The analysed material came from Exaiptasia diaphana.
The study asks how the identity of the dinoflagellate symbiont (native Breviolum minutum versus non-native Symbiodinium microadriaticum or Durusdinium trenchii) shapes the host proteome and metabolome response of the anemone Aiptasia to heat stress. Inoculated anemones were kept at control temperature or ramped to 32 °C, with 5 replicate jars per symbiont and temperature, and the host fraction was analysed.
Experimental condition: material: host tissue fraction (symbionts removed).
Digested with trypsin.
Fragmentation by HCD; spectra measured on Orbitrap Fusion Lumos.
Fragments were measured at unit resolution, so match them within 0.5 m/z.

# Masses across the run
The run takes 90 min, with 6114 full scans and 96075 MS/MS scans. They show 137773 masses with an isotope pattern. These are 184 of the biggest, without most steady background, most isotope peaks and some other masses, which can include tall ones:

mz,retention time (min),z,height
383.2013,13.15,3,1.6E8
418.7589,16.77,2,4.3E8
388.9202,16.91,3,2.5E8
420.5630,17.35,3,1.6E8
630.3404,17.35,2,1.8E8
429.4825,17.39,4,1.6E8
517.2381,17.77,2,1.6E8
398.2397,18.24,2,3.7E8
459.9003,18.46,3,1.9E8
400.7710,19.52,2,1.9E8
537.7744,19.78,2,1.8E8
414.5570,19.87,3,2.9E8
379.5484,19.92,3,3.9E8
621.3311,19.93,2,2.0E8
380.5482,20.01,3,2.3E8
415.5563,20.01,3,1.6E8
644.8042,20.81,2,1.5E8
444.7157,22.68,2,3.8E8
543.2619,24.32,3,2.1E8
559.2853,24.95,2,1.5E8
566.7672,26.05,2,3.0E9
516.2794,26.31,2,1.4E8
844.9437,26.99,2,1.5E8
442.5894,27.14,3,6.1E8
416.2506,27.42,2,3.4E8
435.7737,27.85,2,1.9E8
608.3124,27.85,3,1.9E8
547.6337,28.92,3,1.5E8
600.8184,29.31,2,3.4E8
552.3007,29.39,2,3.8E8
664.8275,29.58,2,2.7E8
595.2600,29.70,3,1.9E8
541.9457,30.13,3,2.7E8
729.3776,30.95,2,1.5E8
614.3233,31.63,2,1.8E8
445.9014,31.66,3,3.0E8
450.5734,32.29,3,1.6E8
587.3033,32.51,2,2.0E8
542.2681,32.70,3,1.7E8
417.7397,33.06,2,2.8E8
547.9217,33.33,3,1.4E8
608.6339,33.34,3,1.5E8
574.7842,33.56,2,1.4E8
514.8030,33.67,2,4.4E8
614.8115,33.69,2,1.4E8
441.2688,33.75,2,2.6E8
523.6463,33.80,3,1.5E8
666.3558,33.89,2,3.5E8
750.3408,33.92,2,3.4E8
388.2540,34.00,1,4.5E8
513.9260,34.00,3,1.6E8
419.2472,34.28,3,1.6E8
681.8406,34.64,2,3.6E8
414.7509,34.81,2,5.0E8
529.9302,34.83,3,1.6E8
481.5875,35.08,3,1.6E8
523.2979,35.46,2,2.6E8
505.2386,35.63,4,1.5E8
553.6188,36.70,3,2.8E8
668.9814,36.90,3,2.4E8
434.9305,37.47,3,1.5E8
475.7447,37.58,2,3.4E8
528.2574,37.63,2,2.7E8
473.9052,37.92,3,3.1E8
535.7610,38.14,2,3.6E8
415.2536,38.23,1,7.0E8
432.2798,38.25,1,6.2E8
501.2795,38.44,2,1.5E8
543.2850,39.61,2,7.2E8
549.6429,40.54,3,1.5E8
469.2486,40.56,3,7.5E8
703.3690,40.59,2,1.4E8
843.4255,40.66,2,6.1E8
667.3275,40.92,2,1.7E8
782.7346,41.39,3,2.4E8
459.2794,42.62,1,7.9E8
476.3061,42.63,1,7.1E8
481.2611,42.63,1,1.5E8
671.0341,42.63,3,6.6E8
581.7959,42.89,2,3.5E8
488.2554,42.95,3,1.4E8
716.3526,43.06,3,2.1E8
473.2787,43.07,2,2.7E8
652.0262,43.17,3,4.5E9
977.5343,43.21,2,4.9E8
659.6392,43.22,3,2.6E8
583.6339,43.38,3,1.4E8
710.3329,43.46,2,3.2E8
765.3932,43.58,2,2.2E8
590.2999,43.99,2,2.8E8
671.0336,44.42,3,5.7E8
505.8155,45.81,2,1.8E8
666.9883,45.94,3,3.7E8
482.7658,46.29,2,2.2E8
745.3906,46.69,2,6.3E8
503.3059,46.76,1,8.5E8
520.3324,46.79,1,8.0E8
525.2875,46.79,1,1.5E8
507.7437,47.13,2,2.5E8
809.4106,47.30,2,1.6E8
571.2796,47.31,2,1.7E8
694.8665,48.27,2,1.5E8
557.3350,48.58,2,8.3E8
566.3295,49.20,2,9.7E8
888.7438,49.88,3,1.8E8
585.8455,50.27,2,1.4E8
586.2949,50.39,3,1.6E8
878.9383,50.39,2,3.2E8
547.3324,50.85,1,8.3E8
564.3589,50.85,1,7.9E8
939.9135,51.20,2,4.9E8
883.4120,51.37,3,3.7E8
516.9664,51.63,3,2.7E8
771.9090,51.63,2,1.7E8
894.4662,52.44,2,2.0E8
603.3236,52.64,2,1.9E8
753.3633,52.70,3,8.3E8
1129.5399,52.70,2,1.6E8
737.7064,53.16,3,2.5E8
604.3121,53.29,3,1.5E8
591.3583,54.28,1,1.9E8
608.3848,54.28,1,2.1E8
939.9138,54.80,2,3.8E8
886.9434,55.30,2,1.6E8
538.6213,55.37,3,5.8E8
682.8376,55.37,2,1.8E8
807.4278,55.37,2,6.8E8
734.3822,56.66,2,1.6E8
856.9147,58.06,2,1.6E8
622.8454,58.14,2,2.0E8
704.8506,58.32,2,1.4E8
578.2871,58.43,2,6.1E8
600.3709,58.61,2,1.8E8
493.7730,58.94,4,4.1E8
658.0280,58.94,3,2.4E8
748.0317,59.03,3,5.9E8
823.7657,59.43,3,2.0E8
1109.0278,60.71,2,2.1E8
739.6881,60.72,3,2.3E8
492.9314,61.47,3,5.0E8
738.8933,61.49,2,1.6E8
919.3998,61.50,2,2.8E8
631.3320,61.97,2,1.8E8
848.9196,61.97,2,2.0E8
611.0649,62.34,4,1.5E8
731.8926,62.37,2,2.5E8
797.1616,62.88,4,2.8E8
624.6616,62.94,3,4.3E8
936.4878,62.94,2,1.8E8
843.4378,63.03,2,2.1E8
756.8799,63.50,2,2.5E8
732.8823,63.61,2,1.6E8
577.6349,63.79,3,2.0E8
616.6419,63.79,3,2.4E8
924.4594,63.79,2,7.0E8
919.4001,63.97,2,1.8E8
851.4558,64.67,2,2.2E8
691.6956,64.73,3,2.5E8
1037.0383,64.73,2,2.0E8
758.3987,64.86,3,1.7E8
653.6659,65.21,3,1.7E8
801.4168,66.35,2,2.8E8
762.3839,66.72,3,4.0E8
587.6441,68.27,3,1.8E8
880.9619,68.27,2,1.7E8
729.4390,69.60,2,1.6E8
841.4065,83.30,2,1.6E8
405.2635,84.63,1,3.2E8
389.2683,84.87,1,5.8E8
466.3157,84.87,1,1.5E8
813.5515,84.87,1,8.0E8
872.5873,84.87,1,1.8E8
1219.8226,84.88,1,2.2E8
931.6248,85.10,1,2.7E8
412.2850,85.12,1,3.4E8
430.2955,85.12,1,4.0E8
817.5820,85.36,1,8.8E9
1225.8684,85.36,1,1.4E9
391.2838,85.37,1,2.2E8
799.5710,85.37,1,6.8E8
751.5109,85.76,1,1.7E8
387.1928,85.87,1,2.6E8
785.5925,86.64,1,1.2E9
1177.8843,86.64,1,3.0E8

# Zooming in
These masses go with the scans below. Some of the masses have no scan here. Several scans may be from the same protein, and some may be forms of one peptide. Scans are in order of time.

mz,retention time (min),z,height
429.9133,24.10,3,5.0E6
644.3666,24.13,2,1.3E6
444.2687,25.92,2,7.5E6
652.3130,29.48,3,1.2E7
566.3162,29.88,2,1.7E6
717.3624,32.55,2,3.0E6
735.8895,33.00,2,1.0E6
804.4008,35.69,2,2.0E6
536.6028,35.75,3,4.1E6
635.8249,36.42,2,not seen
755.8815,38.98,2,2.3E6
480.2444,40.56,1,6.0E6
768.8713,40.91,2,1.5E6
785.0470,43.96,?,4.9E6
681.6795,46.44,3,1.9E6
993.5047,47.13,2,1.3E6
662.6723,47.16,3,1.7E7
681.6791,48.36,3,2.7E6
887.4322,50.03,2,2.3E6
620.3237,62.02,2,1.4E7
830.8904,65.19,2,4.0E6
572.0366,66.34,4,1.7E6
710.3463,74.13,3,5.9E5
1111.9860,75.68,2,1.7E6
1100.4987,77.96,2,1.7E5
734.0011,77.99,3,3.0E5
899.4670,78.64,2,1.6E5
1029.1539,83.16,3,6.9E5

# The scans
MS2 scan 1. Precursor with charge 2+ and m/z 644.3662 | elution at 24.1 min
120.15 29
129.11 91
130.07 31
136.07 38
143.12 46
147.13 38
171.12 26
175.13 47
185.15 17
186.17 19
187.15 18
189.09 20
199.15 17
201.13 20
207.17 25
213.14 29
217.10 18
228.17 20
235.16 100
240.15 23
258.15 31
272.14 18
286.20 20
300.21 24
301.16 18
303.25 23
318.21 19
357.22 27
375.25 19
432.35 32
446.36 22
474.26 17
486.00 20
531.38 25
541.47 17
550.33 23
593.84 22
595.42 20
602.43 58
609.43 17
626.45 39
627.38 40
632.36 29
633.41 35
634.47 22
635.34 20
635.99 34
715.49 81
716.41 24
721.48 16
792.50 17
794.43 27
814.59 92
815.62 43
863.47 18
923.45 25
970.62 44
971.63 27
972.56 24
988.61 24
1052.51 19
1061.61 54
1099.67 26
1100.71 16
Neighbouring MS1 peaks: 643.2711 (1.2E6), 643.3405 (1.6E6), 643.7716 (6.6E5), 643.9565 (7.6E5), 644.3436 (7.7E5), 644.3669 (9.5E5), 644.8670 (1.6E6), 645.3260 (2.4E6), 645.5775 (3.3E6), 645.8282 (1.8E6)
Peak identities: y7 814.59, y6 715.49, y5 602.43, y1 175.13, y9 970.62, y7 iso1 815.62, y3 432.35, b4-H2O 357.22, y9 iso1 971.63, b2-H2O 171.12, y10 1099.67, y4 531.38, y6 iso1 716.41, b3-H2O 300.21, y2 303.25, y10(2+) 550.33, y11(2+) 593.84, a5 446.36, y2-NH3 286.20, b2 189.09, y9(2+) 486.00, b3 318.21, b4 375.25, b5 474.26, y10 iso1 1100.71
Possible peptides: {"TSEGVVLAVEKR": 0.99}

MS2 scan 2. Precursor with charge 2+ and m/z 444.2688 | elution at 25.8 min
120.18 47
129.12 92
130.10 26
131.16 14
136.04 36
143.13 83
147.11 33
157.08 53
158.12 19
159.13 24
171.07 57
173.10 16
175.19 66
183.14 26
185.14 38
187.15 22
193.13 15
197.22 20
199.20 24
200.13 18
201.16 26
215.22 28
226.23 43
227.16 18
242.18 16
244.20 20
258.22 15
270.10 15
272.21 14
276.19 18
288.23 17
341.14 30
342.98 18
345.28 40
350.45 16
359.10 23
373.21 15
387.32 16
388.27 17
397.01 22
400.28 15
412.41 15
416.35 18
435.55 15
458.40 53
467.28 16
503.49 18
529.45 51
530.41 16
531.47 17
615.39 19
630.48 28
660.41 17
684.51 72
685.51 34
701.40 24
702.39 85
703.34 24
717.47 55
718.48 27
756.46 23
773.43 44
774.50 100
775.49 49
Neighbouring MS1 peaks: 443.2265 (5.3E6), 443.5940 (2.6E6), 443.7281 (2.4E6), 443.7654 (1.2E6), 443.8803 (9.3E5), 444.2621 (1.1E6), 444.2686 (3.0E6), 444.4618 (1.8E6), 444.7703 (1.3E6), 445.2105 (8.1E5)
Peak identities: y8 774.50, a2 143.13, y1 175.19, b2 171.07, y7 717.47, y4 458.40, y1-H2O 157.08, y5 529.45, y8 iso1 775.49, y3 345.28, y6 630.48, y7 iso1 718.48, y8-H2O 756.46, y2 288.23, y5 iso1 530.41, b3 258.22, parent-H2O(2+) 435.55
Possible peptides: {"LGSTAIGIR": 0.99}

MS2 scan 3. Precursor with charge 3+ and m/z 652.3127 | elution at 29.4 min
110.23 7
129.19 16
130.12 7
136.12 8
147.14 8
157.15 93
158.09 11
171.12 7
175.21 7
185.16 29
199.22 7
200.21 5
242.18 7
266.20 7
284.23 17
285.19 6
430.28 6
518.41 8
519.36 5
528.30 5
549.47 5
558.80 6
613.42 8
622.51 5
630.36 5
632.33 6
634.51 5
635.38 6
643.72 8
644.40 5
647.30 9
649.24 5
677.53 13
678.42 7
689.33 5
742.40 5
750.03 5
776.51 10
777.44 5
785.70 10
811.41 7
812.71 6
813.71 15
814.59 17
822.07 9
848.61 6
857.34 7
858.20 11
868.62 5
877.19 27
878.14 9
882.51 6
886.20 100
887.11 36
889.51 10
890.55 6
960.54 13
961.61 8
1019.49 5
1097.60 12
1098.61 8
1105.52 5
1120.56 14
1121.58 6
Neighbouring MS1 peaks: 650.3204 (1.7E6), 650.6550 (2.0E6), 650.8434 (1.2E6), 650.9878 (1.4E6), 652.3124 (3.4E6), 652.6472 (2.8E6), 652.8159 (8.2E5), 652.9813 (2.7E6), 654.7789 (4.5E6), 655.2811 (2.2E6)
Peak identities: y17(2+) 886.20, a2 157.15, b2 185.16, y17-H2O(2+) 877.19, y2 284.23, y1-H2O 129.19, y15(2+) 813.71, y8 960.54, y12(2+) 677.53, y9 1097.60, y14(2+) 785.70, y7 889.51, y6 or y14-H2O(2+) 776.51, y5 647.30, y4 518.41, y10(2+) 613.42, y8 iso1 961.61, y1 147.14, y9 iso1 1098.61, Y immonium 136.12, y2-H2O 266.20, H immonium 110.23, b3 242.18, y7 iso1 890.55, y5-NH3 630.36, y9(2+) 549.47
Possible peptides: {"AIGSGSEGAQHALEEAYHK": 0.99}

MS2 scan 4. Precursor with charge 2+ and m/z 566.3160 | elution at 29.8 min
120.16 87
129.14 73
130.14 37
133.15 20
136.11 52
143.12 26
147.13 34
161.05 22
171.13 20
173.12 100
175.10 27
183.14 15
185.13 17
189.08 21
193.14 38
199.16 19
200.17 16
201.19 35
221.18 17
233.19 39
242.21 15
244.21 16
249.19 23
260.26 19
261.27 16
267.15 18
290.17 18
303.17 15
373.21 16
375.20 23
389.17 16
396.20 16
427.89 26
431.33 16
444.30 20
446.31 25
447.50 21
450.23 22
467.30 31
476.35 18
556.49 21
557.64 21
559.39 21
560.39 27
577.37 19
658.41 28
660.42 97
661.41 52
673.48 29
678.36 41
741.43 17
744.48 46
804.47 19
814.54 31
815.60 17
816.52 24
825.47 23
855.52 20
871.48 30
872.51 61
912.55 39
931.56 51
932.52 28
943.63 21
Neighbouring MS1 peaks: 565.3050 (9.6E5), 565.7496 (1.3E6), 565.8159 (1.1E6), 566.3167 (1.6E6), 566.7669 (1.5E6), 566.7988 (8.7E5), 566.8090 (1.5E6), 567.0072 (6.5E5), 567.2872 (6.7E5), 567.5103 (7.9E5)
Compared with scan 1, the neutral mass is about 156.10 Da lighter. The peaks in common include scan 1's b2. Moved by the same mass: scan 1's y2 to 147.13 (y1 here), y5 to 446.31 (y4 here), y6 to 559.39 (y5 here), y7 to 658.41 (y6 here), y9 to 814.54 (y8 here).
Peak identities: y1-H2O 129.14, y1 147.13, y8 814.54, y6 658.41, y4 446.31, b4 or y3 375.20, a2 161.05, y5 559.39, y9 943.63, b2 189.08, b2-H2O 171.13, a3 290.17, y8 iso1 815.60
Possible peptides: {"TSEGVVLAVEK": 0.90}

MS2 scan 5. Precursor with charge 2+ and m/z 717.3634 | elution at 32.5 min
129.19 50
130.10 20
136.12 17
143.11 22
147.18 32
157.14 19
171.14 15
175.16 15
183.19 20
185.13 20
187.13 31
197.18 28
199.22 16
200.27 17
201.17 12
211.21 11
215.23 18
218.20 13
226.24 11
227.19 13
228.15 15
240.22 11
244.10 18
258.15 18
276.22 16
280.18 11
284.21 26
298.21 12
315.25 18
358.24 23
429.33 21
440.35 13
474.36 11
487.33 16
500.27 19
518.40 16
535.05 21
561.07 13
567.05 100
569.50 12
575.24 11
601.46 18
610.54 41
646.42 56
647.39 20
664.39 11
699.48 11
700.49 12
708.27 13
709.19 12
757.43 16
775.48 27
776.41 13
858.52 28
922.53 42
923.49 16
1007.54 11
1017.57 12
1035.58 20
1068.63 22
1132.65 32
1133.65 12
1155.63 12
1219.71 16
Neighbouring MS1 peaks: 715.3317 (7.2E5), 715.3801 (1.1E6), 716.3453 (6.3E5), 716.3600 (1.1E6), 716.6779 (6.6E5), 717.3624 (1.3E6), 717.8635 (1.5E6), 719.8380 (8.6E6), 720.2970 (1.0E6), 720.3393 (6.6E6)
Peak identities: y10(2+) 567.05, y6 646.42, y1-H2O 129.19, y8 922.53, y11(2+) 610.54, y1 147.18, y10 1132.65, a2 187.13, b2-H2O 197.18, y7 775.48, b3-H2O 284.21, y3-NH3 358.24, y6 iso1 647.39, y9 1035.58, b2 215.23, y11 1219.71, y2 276.22, y9(2+) 518.40, y7-H2O 757.43, y8 iso1 923.49, y7 iso1 776.41, y9-H2O 1017.57, y10 iso1 1133.65
Possible peptides: {"ITSPLM(+15.99)EPSSVEK": 0.98}

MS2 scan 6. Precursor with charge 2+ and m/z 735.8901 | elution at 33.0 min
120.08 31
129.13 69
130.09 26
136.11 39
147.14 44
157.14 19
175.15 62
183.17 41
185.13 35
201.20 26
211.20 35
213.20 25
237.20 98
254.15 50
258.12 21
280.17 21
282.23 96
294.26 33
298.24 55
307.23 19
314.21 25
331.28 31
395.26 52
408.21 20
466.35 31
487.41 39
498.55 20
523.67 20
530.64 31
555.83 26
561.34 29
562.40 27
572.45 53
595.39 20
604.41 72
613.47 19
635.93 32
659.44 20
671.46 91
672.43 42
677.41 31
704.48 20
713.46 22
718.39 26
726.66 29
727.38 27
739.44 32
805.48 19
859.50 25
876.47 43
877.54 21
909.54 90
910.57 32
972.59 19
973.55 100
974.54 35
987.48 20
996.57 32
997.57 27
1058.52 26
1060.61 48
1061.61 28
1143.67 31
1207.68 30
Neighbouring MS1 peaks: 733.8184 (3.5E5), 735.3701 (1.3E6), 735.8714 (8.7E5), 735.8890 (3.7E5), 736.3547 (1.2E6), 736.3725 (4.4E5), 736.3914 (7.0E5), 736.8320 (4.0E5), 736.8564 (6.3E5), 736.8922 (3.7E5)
Peak identities: y9 973.55, y1 175.15, b3 298.24, y10 1060.61, y8 876.47, b2-H2O 183.17, y9(2+) 487.41, y9 iso1 974.54, y12(2+) 635.93, y6 677.41, b12-H2O 1207.68, b2 201.20, y8-NH3 859.50, b3-H2O 280.17, y8 iso1 877.54, b6 595.39, y6-H2O 659.44, y7 805.48, y1-H2O 157.14
Possible peptides: {"LSPLSPAQGVQM(+15.99)AR": 0.98}

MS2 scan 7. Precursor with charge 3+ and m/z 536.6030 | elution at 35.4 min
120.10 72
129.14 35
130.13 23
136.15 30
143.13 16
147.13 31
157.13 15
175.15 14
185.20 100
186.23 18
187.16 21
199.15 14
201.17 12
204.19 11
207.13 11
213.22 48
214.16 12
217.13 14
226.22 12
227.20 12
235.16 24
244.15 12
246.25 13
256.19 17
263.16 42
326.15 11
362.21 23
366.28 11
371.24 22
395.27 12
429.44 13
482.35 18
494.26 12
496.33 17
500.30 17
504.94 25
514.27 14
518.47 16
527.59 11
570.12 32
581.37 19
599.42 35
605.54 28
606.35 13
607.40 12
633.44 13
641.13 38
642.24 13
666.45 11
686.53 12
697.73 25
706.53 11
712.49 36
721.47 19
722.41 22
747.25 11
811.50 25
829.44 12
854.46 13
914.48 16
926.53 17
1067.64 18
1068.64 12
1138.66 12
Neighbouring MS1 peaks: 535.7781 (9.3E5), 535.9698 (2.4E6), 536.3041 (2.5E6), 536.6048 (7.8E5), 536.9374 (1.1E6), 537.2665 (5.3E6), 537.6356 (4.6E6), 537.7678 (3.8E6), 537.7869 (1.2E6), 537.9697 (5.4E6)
Peak identities: F immonium 120.10, b5 599.42, y1-H2O 129.14, y10(2+) 570.12, y1 147.13, Y immonium 136.15, b3(2+) or y2-NH3 187.16, y5 581.37, y4 482.35, b8 914.48, b9(2+) 514.27, y10 1138.66, b2 226.22, y2 204.19
Possible peptides: {"KPFPEGEEIVYDGK": 0.99}

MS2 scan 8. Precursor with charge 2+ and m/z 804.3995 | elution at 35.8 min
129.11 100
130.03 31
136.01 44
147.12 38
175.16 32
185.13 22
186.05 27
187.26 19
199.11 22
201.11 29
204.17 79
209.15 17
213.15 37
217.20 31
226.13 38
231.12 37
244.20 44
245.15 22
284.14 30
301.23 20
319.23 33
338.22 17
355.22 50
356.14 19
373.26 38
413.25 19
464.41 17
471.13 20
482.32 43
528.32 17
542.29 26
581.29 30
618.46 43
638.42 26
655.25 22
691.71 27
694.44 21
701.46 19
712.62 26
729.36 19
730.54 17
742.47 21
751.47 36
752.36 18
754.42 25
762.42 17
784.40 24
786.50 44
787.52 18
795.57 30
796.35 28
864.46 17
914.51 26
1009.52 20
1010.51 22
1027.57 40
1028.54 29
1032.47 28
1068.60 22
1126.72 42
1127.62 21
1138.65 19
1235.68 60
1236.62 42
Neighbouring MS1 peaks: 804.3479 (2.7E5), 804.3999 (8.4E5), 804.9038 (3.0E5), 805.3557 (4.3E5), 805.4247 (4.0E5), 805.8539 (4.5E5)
The same neutral mass as scan 7, in a different charge state and at about the same time. Shared peaks include that scan's b2, b8, y1, y2, y4, y5 and y10.
Peak identities: y1-H2O 129.11, y2 204.17, y11 1235.68, b3-H2O 355.22, Y immonium 136.01, y4 482.32, y11(2+) 618.46, y11 iso1 1236.62, b10 1126.72, b9 1027.57, y1 147.12, b3 373.26, b2 226.13, y3 319.23, parent-H2O(2+) 795.57, y5 581.29, b9 iso1 1028.54, b6-H2O 638.42, b8 914.51, b9-NH3 1010.51, y6 694.44, b10 iso1 1127.62, y3-H2O 301.23, y9 1009.52, y10 1138.65, b2-NH3 209.15
Possible peptides: {"KPFPEGEEIVYDGK": 0.99}

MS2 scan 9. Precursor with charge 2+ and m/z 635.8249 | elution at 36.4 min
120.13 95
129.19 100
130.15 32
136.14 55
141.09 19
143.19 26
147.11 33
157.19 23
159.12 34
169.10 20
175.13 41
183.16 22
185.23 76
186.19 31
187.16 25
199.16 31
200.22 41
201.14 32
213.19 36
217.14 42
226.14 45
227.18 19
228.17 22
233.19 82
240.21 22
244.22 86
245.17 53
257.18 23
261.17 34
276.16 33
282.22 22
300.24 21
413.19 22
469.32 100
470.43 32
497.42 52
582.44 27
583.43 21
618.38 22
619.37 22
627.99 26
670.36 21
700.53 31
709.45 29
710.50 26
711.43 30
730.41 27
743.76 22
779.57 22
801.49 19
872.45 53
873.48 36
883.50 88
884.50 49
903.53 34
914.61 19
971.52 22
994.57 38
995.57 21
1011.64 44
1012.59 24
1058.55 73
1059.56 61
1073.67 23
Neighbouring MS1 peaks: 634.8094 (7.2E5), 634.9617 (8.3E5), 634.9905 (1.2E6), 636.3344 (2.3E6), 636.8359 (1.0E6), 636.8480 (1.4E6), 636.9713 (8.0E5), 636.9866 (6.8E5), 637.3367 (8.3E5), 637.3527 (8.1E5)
Peak identities: a2 185.23, y9 1058.55, y9 iso1 1059.56, Y immonium 136.14, y7 872.45, y1 175.13, y7 iso1 873.48, b2 213.19, y6 709.45, y1-H2O 157.19, b3-H2O 282.22, y2-H2O 228.17, y8 971.52, b3 300.24
Possible peptides: {"VLSVYNYEGAR": 0.85, "another sequence or form": 0.15}

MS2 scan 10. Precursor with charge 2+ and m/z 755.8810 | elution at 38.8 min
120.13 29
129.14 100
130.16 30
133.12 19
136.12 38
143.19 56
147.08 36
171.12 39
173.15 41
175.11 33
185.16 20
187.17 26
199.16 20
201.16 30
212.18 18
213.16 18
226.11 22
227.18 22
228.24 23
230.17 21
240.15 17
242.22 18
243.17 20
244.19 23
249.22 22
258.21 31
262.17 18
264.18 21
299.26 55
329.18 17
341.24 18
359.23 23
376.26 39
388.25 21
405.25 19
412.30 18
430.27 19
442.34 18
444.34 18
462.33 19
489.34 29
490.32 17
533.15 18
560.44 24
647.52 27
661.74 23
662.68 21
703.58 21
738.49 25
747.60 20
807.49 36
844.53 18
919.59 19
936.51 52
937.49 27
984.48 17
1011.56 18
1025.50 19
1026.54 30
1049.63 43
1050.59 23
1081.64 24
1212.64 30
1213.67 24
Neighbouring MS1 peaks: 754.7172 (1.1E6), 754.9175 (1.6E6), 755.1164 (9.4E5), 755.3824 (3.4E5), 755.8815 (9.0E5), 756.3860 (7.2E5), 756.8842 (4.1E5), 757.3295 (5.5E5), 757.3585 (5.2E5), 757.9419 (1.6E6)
Peak identities: y1-H2O 129.14, a2 143.19, b3 299.26, y8 936.51, y9 1049.63, y3 376.26, b2 171.12, Y immonium 136.12, y7 807.49, y1 147.08, y2-NH3 258.21, y10 1212.64, y4 489.34, y8 iso1 937.49, y6 647.52, y5 560.44, y10 iso1 1213.67, y3-NH3 359.23, y9 iso1 1050.59, b4 462.33, b4-H2O 444.34
Possible peptides: {"AVQYLEC(+57.02)SALTQK": 0.99}

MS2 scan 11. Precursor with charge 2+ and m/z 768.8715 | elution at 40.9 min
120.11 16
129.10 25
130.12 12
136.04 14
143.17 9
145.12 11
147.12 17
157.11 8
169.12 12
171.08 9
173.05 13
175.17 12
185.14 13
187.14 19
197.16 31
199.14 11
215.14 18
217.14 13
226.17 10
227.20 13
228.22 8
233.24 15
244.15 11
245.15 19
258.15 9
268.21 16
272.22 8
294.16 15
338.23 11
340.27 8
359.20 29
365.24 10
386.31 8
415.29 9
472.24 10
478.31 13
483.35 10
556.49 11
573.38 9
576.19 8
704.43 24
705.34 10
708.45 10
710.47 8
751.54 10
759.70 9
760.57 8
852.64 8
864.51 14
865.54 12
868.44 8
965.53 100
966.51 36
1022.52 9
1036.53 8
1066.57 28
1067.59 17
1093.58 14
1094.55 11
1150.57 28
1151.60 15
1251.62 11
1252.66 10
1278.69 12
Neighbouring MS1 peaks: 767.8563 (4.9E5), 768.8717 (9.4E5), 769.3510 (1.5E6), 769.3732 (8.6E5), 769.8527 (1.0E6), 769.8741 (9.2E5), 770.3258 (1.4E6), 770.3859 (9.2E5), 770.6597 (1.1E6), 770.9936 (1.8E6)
Peak identities: b2-H2O 197.16, a4 359.20, y11 1150.57, y1-H2O 129.10, y6 704.43, a2 187.14, b2 215.14, y1 147.12, b3-H2O 268.21, F immonium 120.11, y11 iso1 1151.60, y2 294.16, y7 864.51, y10 1093.58, y4 478.31, y12 1251.62, y10 iso1 1094.55, y12 iso1 1252.66, b6-H2O 483.35, y3 365.24, y6 iso1 705.34, a3 258.15, y9 1036.53, y11(2+) 576.19
Possible peptides: {"LTATGGGDC(+57.02)PELAFK": 0.99}

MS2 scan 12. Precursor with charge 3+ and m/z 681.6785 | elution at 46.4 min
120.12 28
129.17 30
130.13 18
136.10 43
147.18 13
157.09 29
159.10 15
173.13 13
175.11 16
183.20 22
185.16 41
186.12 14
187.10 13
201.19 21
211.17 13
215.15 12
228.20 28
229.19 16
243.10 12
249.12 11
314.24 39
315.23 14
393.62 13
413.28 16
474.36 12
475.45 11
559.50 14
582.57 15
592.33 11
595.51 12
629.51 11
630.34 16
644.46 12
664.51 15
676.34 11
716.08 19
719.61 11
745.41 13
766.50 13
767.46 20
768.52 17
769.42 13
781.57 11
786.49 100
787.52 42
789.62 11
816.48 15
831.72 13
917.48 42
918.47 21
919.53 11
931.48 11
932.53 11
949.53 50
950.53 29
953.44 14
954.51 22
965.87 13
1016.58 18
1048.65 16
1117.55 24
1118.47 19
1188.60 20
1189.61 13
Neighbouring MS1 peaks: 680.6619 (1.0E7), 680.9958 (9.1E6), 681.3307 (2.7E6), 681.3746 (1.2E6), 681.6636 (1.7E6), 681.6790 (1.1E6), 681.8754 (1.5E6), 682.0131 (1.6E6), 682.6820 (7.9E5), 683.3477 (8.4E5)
Peak identities: y7 917.48, F immonium 120.12, b2 228.20, y9 1117.55, y7 iso1 918.47, y10 1188.60, y9 iso1 1118.47, y12(2+) 716.08, y8 1016.58, y1 175.11, y4 630.34, y6 816.48, y9(2+) 559.50, y5 745.41, b2-NH3 211.17, y10 iso1 1189.61, y17(2+) 965.87
Possible peptides: {"LNATNVELATVTADNH(+57.02)FR": 0.70, "another sequence or form": 0.30}

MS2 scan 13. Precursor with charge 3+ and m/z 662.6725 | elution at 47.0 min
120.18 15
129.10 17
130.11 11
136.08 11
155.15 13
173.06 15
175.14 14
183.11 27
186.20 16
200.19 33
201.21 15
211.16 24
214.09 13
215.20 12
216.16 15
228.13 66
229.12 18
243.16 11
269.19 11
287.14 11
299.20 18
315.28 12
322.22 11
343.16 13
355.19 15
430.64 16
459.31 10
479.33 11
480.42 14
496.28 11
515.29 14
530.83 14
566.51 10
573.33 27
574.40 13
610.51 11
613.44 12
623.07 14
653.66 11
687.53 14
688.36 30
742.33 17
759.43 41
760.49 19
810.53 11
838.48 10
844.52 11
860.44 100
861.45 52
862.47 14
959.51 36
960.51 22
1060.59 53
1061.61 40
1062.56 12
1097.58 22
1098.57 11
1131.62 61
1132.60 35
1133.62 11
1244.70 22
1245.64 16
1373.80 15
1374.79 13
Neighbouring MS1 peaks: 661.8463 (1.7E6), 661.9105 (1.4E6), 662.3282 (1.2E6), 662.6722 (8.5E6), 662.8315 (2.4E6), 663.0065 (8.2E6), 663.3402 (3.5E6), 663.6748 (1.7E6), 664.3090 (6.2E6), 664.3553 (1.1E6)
Peak identities: y7 860.44, b2 228.13, y10 1131.62, y9 1060.59, y7 iso1 861.45, y6 759.43, y9 iso1 1061.61, y8 959.51, y10 iso1 1132.60, a2 200.19, y5 688.36, y4 573.33, b2-NH3 211.16, y11 1244.70, y8 iso1 960.51, y6 iso1 760.49, b3 299.20, b7 or y6-NH3 742.33, y11 iso1 1245.64, y12 1373.80, F immonium 120.18, y9(2+) 530.83, y1 175.14, y11(2+) 623.07, y8(2+) 480.42, y12(2+) 687.53, y4 iso1 574.40, y12 iso1 1374.79, b6 613.44, b5-H2O 496.28, y15(2+) 844.52, y2 322.22, y4(2+) 287.14, b8-NH3 838.48, y3 459.31, y10(2+) 566.51
Possible peptides: {"LNATNVELATVTADNHFR": 0.99}

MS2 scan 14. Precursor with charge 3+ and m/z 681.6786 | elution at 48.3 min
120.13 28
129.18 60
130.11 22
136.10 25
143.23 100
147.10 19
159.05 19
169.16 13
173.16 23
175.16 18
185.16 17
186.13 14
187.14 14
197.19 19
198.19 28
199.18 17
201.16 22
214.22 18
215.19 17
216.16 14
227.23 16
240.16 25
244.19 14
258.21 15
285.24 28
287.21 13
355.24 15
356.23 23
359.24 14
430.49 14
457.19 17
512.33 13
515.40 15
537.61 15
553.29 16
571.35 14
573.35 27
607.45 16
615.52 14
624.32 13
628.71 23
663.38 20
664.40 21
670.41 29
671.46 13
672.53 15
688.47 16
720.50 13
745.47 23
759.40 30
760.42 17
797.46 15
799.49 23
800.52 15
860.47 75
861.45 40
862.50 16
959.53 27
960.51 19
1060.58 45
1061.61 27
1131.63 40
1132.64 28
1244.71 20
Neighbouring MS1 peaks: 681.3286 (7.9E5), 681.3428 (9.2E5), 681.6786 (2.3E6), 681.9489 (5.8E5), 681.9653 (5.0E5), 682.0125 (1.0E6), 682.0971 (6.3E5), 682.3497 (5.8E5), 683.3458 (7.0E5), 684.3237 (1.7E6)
Against scan 13, this peptide measures about 57.02 Da heavier. The peaks in common include scan 13's y4(2+), y5, y6, y7, y8, y9, y10 and y11. Shifted by that mass: scan 13's b2 to 285.24, b3 to 356.23, b6 to 670.41.
Peak identities: a1 143.23, y7 860.47, y9 1060.58, y10 1131.63, y6 759.40, b6 670.41, y10 iso1 1132.64, b2 285.24, F immonium 120.13, y9 iso1 1061.61, y8 959.53, y4 573.35, b7 799.49, b3 356.23, y11 1244.71, y8 iso1 960.51, y1 175.16, y6 iso1 760.42, b5-H2O 553.29, y5 688.47, b7 iso1 800.52, b5 571.35, b6 iso1 671.46, y4(2+) 287.21
Possible peptides: {"(+57.02)-LNATNVELATVTADNHFR": 0.75, "another sequence or form": 0.25}

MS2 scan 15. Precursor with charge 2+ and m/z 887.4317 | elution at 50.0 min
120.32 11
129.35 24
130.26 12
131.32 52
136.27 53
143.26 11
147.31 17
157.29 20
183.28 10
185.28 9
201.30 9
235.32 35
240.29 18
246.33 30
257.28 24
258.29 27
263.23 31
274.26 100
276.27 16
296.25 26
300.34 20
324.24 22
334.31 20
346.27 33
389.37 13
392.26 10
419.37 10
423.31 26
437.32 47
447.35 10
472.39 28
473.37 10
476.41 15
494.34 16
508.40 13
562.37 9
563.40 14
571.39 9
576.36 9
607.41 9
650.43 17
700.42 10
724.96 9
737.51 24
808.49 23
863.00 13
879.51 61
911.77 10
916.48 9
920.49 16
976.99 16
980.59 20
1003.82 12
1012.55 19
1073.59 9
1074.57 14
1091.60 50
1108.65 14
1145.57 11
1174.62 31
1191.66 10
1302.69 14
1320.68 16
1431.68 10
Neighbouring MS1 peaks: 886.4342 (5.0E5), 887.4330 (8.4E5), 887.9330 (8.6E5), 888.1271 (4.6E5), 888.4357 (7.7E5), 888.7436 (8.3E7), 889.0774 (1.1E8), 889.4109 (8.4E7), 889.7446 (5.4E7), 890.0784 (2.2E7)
Peak identities: y2 246.33, y4 472.39, y1 147.31, y9 or b9 1074.57, b11 1302.69, y4 iso1 473.37, y6 or b6 700.42, b5 571.39, b2 201.30
Possible peptides: {"(+42.01)-SAEKLEVC(+57.02)DIDPEVK": 0.90}

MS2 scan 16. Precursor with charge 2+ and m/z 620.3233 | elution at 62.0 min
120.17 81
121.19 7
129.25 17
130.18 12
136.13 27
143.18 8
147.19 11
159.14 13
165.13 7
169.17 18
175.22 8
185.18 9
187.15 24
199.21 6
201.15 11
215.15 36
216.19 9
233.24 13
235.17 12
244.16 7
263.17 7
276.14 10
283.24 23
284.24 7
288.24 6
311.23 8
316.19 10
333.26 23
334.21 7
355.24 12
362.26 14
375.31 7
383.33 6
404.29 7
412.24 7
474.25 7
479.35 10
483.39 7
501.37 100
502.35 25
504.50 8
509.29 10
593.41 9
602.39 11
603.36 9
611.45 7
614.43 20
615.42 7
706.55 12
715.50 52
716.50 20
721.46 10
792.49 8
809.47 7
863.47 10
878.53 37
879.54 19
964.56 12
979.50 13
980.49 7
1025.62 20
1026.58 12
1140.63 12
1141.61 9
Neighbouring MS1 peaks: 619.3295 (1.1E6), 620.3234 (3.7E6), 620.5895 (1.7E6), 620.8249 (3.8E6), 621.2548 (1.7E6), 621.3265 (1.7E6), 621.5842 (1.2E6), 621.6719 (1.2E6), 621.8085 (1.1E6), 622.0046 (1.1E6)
Peak identities: y4 501.37, F immonium 120.17, y6 715.50, y7 878.53, b2 215.15, Y immonium 136.13, y4 iso1 502.35, a2 187.15, y2 333.26, y8 1025.62, y5 614.43, y6 iso1 716.50, y7 iso1 879.54, y1-H2O 129.25, b3 362.26, W immonium 159.14, y9 1140.63, y8 iso1 1026.58, y1 147.19, y2-NH3 316.19, b6-H2O 721.46, y9 iso1 1141.61, y8-H2O(2+) 504.50, parent-H2O(2+) 611.45, y5 iso1 615.42, y3 404.29, y4-H2O 483.39
Possible peptides: {"VDFYTLPAWK": 0.99}

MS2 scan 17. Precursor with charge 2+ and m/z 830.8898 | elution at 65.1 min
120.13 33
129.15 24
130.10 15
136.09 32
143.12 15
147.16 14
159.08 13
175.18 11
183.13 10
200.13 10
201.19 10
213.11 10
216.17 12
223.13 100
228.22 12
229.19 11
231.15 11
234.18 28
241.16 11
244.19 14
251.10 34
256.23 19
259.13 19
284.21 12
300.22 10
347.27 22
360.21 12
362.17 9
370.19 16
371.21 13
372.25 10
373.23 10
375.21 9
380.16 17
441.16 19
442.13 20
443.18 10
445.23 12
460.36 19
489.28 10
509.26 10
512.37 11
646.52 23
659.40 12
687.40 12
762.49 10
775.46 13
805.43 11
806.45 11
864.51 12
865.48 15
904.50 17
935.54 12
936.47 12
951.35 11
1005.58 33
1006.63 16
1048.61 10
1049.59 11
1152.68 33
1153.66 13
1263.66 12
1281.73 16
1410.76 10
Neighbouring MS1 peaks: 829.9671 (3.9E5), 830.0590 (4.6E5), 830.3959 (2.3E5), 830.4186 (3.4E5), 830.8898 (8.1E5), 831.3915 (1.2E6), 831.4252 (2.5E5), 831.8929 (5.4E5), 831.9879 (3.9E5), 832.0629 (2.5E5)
Peak identities: a2 223.13, b2 251.10, F immonium 120.13, y8 1005.58, y9 1152.68, Y immonium 136.09, y2 234.18, y1-H2O 129.15, y5 646.52, y3 347.27, y4 460.36, b3 380.16, y7 904.50, y8 iso1 1006.63, y10 1281.73, y1 147.16, y9 iso1 1153.66, y6 775.46, W immonium 159.08, y2-H2O 216.17, y10-H2O 1263.66, y11 1410.76, b4 509.26, b3-H2O 362.17
Possible peptides: {"SYEEFTEEWLLSK": 0.99}

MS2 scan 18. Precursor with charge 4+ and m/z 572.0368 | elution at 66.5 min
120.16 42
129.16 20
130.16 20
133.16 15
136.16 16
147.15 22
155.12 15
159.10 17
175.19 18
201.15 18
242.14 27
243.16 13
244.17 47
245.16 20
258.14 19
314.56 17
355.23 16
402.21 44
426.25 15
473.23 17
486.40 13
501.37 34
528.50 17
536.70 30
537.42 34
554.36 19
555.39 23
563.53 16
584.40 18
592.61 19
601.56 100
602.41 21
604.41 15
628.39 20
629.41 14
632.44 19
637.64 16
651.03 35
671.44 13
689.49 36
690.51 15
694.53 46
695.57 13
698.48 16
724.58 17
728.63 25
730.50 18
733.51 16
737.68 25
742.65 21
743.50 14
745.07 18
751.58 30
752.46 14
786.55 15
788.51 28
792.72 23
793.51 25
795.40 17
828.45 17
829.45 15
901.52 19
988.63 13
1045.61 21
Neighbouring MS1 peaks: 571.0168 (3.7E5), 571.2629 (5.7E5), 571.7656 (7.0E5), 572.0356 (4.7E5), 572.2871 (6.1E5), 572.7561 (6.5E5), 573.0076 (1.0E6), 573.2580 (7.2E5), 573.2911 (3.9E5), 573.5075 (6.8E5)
Peak identities: y10(2+) 601.56, b2 244.17, y12(2+) 694.53, F immonium 120.16, y11(2+) 651.03, y13(3+) or y8(2+) 501.37, y13(2+) 751.58, y9(2+) 536.70, y1 175.19, b15(2+) 795.40, b15-H2O(2+) 786.55, b6 671.44
Possible peptides: {"DQLQADLNSVEAAFSDLHRR": 0.90}

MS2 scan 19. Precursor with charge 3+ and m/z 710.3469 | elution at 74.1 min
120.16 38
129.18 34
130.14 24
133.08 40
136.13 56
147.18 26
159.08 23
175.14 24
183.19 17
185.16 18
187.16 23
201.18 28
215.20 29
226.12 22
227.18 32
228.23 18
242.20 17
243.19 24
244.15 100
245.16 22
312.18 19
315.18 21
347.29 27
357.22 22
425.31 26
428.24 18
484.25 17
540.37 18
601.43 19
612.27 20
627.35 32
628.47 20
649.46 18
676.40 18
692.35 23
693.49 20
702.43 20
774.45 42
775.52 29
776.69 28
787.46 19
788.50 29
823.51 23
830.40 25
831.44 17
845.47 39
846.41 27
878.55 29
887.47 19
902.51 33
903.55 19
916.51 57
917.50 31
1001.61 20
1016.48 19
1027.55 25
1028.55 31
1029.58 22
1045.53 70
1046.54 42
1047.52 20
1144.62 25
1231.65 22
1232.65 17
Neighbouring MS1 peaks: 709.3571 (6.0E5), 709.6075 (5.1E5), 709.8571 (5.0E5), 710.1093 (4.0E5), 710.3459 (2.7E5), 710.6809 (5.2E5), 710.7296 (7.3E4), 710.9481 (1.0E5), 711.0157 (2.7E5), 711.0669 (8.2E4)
Peak identities: b2 244.15, y9 1045.53, y8 916.51, y9 iso1 1046.54, y6 774.45, y7 845.47, F immonium 120.16, y5 627.35, y8 iso1 917.50, y7 iso1 846.41, y3 425.31, y9-H2O 1027.55, y10 1144.62, y1 175.14, y11 1231.65, b2-H2O 226.12, b3 357.22, y14(2+) 787.46, y2 312.18, y4 540.37, b9-H2O(2+) 484.25, y11 iso1 1232.65
Possible peptides: {"DQLQADLNSVEAAFSDLHR": 0.99}

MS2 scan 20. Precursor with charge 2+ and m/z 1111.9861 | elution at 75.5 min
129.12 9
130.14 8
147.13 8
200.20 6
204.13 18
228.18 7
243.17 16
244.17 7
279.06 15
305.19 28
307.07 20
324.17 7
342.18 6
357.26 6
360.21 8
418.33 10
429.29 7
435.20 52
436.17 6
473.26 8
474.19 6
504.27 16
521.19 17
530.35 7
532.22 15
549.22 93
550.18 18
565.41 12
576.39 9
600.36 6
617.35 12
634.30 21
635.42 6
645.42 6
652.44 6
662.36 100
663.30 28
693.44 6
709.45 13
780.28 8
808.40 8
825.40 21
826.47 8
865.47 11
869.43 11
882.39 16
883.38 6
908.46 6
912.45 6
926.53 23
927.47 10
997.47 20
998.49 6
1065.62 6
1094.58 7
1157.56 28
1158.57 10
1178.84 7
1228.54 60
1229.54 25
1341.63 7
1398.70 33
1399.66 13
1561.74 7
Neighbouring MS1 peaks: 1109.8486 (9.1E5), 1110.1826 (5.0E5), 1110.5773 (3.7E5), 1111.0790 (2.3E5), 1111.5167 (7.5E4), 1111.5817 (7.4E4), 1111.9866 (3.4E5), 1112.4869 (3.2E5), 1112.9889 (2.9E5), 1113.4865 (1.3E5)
Peak identities: b5 662.36, b4 549.22, y12 1228.54, b3 435.20, y14 1398.70, y3 305.19, b5 iso1 663.30, y11 1157.56, y12 iso1 1229.54, y9 926.53, a5 634.30, b6 825.40, y10 997.47, b2 307.07, b4 iso1 550.18, y2 204.13, a4 521.19, b7 882.39, b4-NH3 532.22, a2 279.06, y7 709.45, y14 iso1 1399.66, y5 565.41, b7-NH3 865.47, y8 869.43, y4 418.33, y11 iso1 1158.57, y9 iso1 927.47, y1-H2O 129.12, b6-NH3 808.40, y1 147.13, b6 iso1 826.47, y13 1341.63, y15 1561.74, b7 iso1 883.38, y9-H2O 908.46, b3 iso1 436.17, b5-NH3 645.42, y6 652.44, y10 iso1 998.49
Possible peptides: {"C(+39.99)YQNLYGIAC(+57.02)AGC(+57.02)GSFITGK": 0.75, "another sequence or form": 0.25}

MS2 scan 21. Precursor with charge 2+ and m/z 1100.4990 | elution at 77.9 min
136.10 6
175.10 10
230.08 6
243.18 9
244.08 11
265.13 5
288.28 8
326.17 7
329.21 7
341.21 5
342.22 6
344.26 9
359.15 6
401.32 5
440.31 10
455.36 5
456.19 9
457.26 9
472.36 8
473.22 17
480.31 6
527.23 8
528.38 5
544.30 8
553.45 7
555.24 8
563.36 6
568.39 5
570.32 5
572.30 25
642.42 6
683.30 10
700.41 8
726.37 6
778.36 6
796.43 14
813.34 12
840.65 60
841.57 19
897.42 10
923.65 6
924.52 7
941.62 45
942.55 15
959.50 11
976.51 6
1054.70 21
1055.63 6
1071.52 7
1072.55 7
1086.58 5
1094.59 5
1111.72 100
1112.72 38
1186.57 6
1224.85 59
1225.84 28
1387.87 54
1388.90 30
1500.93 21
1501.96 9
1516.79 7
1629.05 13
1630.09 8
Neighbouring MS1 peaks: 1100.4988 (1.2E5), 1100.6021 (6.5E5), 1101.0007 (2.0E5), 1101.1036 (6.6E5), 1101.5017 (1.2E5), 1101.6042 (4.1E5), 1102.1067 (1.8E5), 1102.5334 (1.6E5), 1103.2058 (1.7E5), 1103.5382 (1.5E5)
Peak identities: y1 175.10, b2 243.18, b3 344.26, b3-H2O 326.17, Y immonium 136.10, y4 480.31, y6 726.37, y9(2+) 568.39
Possible peptides: {"LETYLSDQDFFDVFSM(+15.99)AR": 0.90}

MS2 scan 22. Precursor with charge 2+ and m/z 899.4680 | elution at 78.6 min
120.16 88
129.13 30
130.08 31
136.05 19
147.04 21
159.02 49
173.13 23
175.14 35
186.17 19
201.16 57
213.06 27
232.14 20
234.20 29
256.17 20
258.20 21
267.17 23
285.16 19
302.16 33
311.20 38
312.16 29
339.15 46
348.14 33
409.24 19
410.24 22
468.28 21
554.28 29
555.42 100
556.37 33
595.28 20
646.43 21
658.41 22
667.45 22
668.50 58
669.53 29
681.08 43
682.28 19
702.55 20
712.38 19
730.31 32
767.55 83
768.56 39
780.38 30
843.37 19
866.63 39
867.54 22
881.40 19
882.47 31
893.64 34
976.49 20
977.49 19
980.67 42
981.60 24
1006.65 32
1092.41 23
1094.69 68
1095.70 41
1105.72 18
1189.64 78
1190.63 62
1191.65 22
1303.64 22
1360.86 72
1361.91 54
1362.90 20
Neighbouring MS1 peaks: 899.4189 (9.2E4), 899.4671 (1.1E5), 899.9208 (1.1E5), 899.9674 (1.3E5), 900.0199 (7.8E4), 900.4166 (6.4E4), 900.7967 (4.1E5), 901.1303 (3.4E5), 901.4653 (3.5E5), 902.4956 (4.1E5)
Peak identities: y5 555.42, y7 767.55, y10 1094.69, y6 668.50, y9 980.67, y10 iso1 1095.70, y7 iso1 768.56, y8 866.63, y1 175.14, b2 302.16, y5 iso1 556.37, y6 iso1 669.53, y9 iso1 981.60, y8 iso1 867.54, y2 232.14, b2-NH3 285.16
Possible peptides: {"WDESWNNVVLPLLGR": 0.99}

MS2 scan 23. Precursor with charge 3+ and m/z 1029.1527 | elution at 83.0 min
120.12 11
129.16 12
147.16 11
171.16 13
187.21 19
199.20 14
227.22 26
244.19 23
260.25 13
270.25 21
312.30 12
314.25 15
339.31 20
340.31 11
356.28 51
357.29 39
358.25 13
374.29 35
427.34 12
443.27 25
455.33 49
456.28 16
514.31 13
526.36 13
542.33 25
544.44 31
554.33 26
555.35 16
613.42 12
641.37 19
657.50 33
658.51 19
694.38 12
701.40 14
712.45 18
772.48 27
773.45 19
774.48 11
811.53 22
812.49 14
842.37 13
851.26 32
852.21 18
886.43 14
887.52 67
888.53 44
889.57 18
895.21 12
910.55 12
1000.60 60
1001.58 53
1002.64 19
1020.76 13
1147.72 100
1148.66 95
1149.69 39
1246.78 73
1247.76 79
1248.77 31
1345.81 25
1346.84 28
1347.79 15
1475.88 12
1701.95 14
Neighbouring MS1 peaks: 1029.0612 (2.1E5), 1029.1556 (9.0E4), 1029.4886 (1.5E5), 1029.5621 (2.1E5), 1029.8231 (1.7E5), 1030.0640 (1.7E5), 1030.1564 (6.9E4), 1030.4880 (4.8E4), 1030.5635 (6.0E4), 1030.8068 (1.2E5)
Peak identities: y8 887.52, b3-NH3 356.28, y4 455.33, y8 iso1 888.53, b11 1346.84, y2-NH3 227.22, y2 244.19, b3(2+) 187.21, y4 iso1 456.28, b11 iso1 1347.79, y5 526.36, y3(2+) 171.16, b7 842.37, y1-H2O 129.16, y1 147.16, F immonium 120.12
Possible peptides: {"KPFPE(+57.02)GEEIVYDGKTYKC(+57.02)NSC(+57.02)ANPPK": 0.35, "KPFPEGE(+57.02)EIVYDGKTYKC(+57.02)NSC(+57.02)ANPPK": 0.30, "another sequence or form": 0.35}

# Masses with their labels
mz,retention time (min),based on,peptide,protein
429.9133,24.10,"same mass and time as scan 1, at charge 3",TSEGVVLAVEKR,Proteasome subunit alpha type (A0A913XI69)
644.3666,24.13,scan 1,TSEGVVLAVEKR,Proteasome subunit alpha type (A0A913XI69)
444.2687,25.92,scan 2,LGSTAIGIR,Proteasome subunit alpha type (A0A913XI69)
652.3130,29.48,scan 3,AIGSGSEGAQHALEEAYHK,Proteasome subunit alpha type (A0A913XI69)
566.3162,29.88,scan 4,TSEGVVLAVEK,Proteasome subunit alpha type (A0A913XI69)
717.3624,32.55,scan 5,ITSPLM(+15.99)EPSSVEK,Proteasome subunit alpha type (A0A913XI69)
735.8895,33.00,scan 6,LSPLSPAQGVQM(+15.99)AR,Ras-related C3 botulinum toxin substrate 1 (A0A913XA79)
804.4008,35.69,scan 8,KPFPEGEEIVYDGK,Actin-binding LIM protein 1 (A0A913Y0P0)
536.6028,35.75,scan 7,KPFPEGEEIVYDGK,Actin-binding LIM protein 1 (A0A913Y0P0)
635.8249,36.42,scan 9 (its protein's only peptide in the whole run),VLSVYNYEGAR,Actinoporin (A0A336UU76) (rests on one peptide)
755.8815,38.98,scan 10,AVQYLEC(+57.02)SALTQK,Ras-related C3 botulinum toxin substrate 1 (A0A913XA79)
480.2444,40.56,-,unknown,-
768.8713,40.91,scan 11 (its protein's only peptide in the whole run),LTATGGGDC(+57.02)PELAFK,VWFA domain-containing protein (A0A913XSY5) (rests on one peptide)
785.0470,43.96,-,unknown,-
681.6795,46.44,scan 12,LNATNVELATVTADNH(+57.02)FR (uncertain),"Proteasome subunit alpha type (A0A913XI69), if the peptide is right"
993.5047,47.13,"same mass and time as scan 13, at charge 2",LNATNVELATVTADNHFR,Proteasome subunit alpha type (A0A913XI69)
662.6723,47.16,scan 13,LNATNVELATVTADNHFR,Proteasome subunit alpha type (A0A913XI69)
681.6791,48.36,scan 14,(+57.02)-LNATNVELATVTADNHFR (uncertain),"Proteasome subunit alpha type (A0A913XI69), if the peptide is right"
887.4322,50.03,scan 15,(+42.01)-SAEKLEVC(+57.02)DIDPEVK,ADF-H domain-containing protein (A0A913X032)
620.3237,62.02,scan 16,VDFYTLPAWK,Actin-binding LIM protein 1 (A0A913Y0P0)
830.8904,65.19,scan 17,SYEEFTEEWLLSK,ADF-H domain-containing protein (A0A913X032)
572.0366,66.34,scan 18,DQLQADLNSVEAAFSDLHRR,Transforming acidic coiled-coil-containing protein C-terminal domain-containing protein (A0A913WXK6)
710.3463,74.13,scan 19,DQLQADLNSVEAAFSDLHR,Transforming acidic coiled-coil-containing protein C-terminal domain-containing protein (A0A913WXK6)
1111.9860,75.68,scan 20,C(+39.99)YQNLYGIAC(+57.02)AGC(+57.02)GSFITGK (uncertain),"Actin-binding LIM protein 1 (A0A913Y0P0), if the peptide is right"
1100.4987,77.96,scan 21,LETYLSDQDFFDVFSM(+15.99)AR,Actin-binding LIM protein 1 (A0A913Y0P0)
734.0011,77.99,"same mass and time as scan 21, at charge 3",LETYLSDQDFFDVFSM(+15.99)AR,Actin-binding LIM protein 1 (A0A913Y0P0)
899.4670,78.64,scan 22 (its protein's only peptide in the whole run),WDESWNNVVLPLLGR,Chitobiosyldiphosphodolichol beta-mannosyltransferase (A0A913XCK2) (rests on one peptide)
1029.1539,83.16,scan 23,KPFPE(+57.02)GEEIVYDGKTYKC(+57.02)NSC(+57.02)ANPPK (only a guess),"Actin-binding LIM protein 1 (A0A913Y0P0), if the peptide is right"

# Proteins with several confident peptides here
- Scans 1, 2, 3, 4, 5 and 13: 6 peptides of Proteasome subunit alpha type (A0A913XI69). These scans cover residues 33-66, 169-187 and 210-227 of its 242 residues. Scans 12 and 14 may belong here too.
- Scans 6 and 10: 2 peptides of Ras-related C3 botulinum toxin substrate 1 (A0A913XA79). These scans cover residues 134-147 and 151-163 of its 192 residues.
- Scans 7, 8, 16 and 21: 3 peptides of Actin-binding LIM protein 1 (A0A913Y0P0). These scans cover residues 98-111 and 381-408 of its 419 residues. Scans 20 and 23 may belong here too.
- Scans 15 and 17: 2 peptides of ADF-H domain-containing protein (A0A913X032). These scans cover residues 2-16 and 126-138 of its 143 residues.
- Scans 18 and 19: 2 peptides of Transforming acidic coiled-coil-containing protein C-terminal domain-containing protein (A0A913WXK6). These scans cover residues 166-185 of its 295 residues.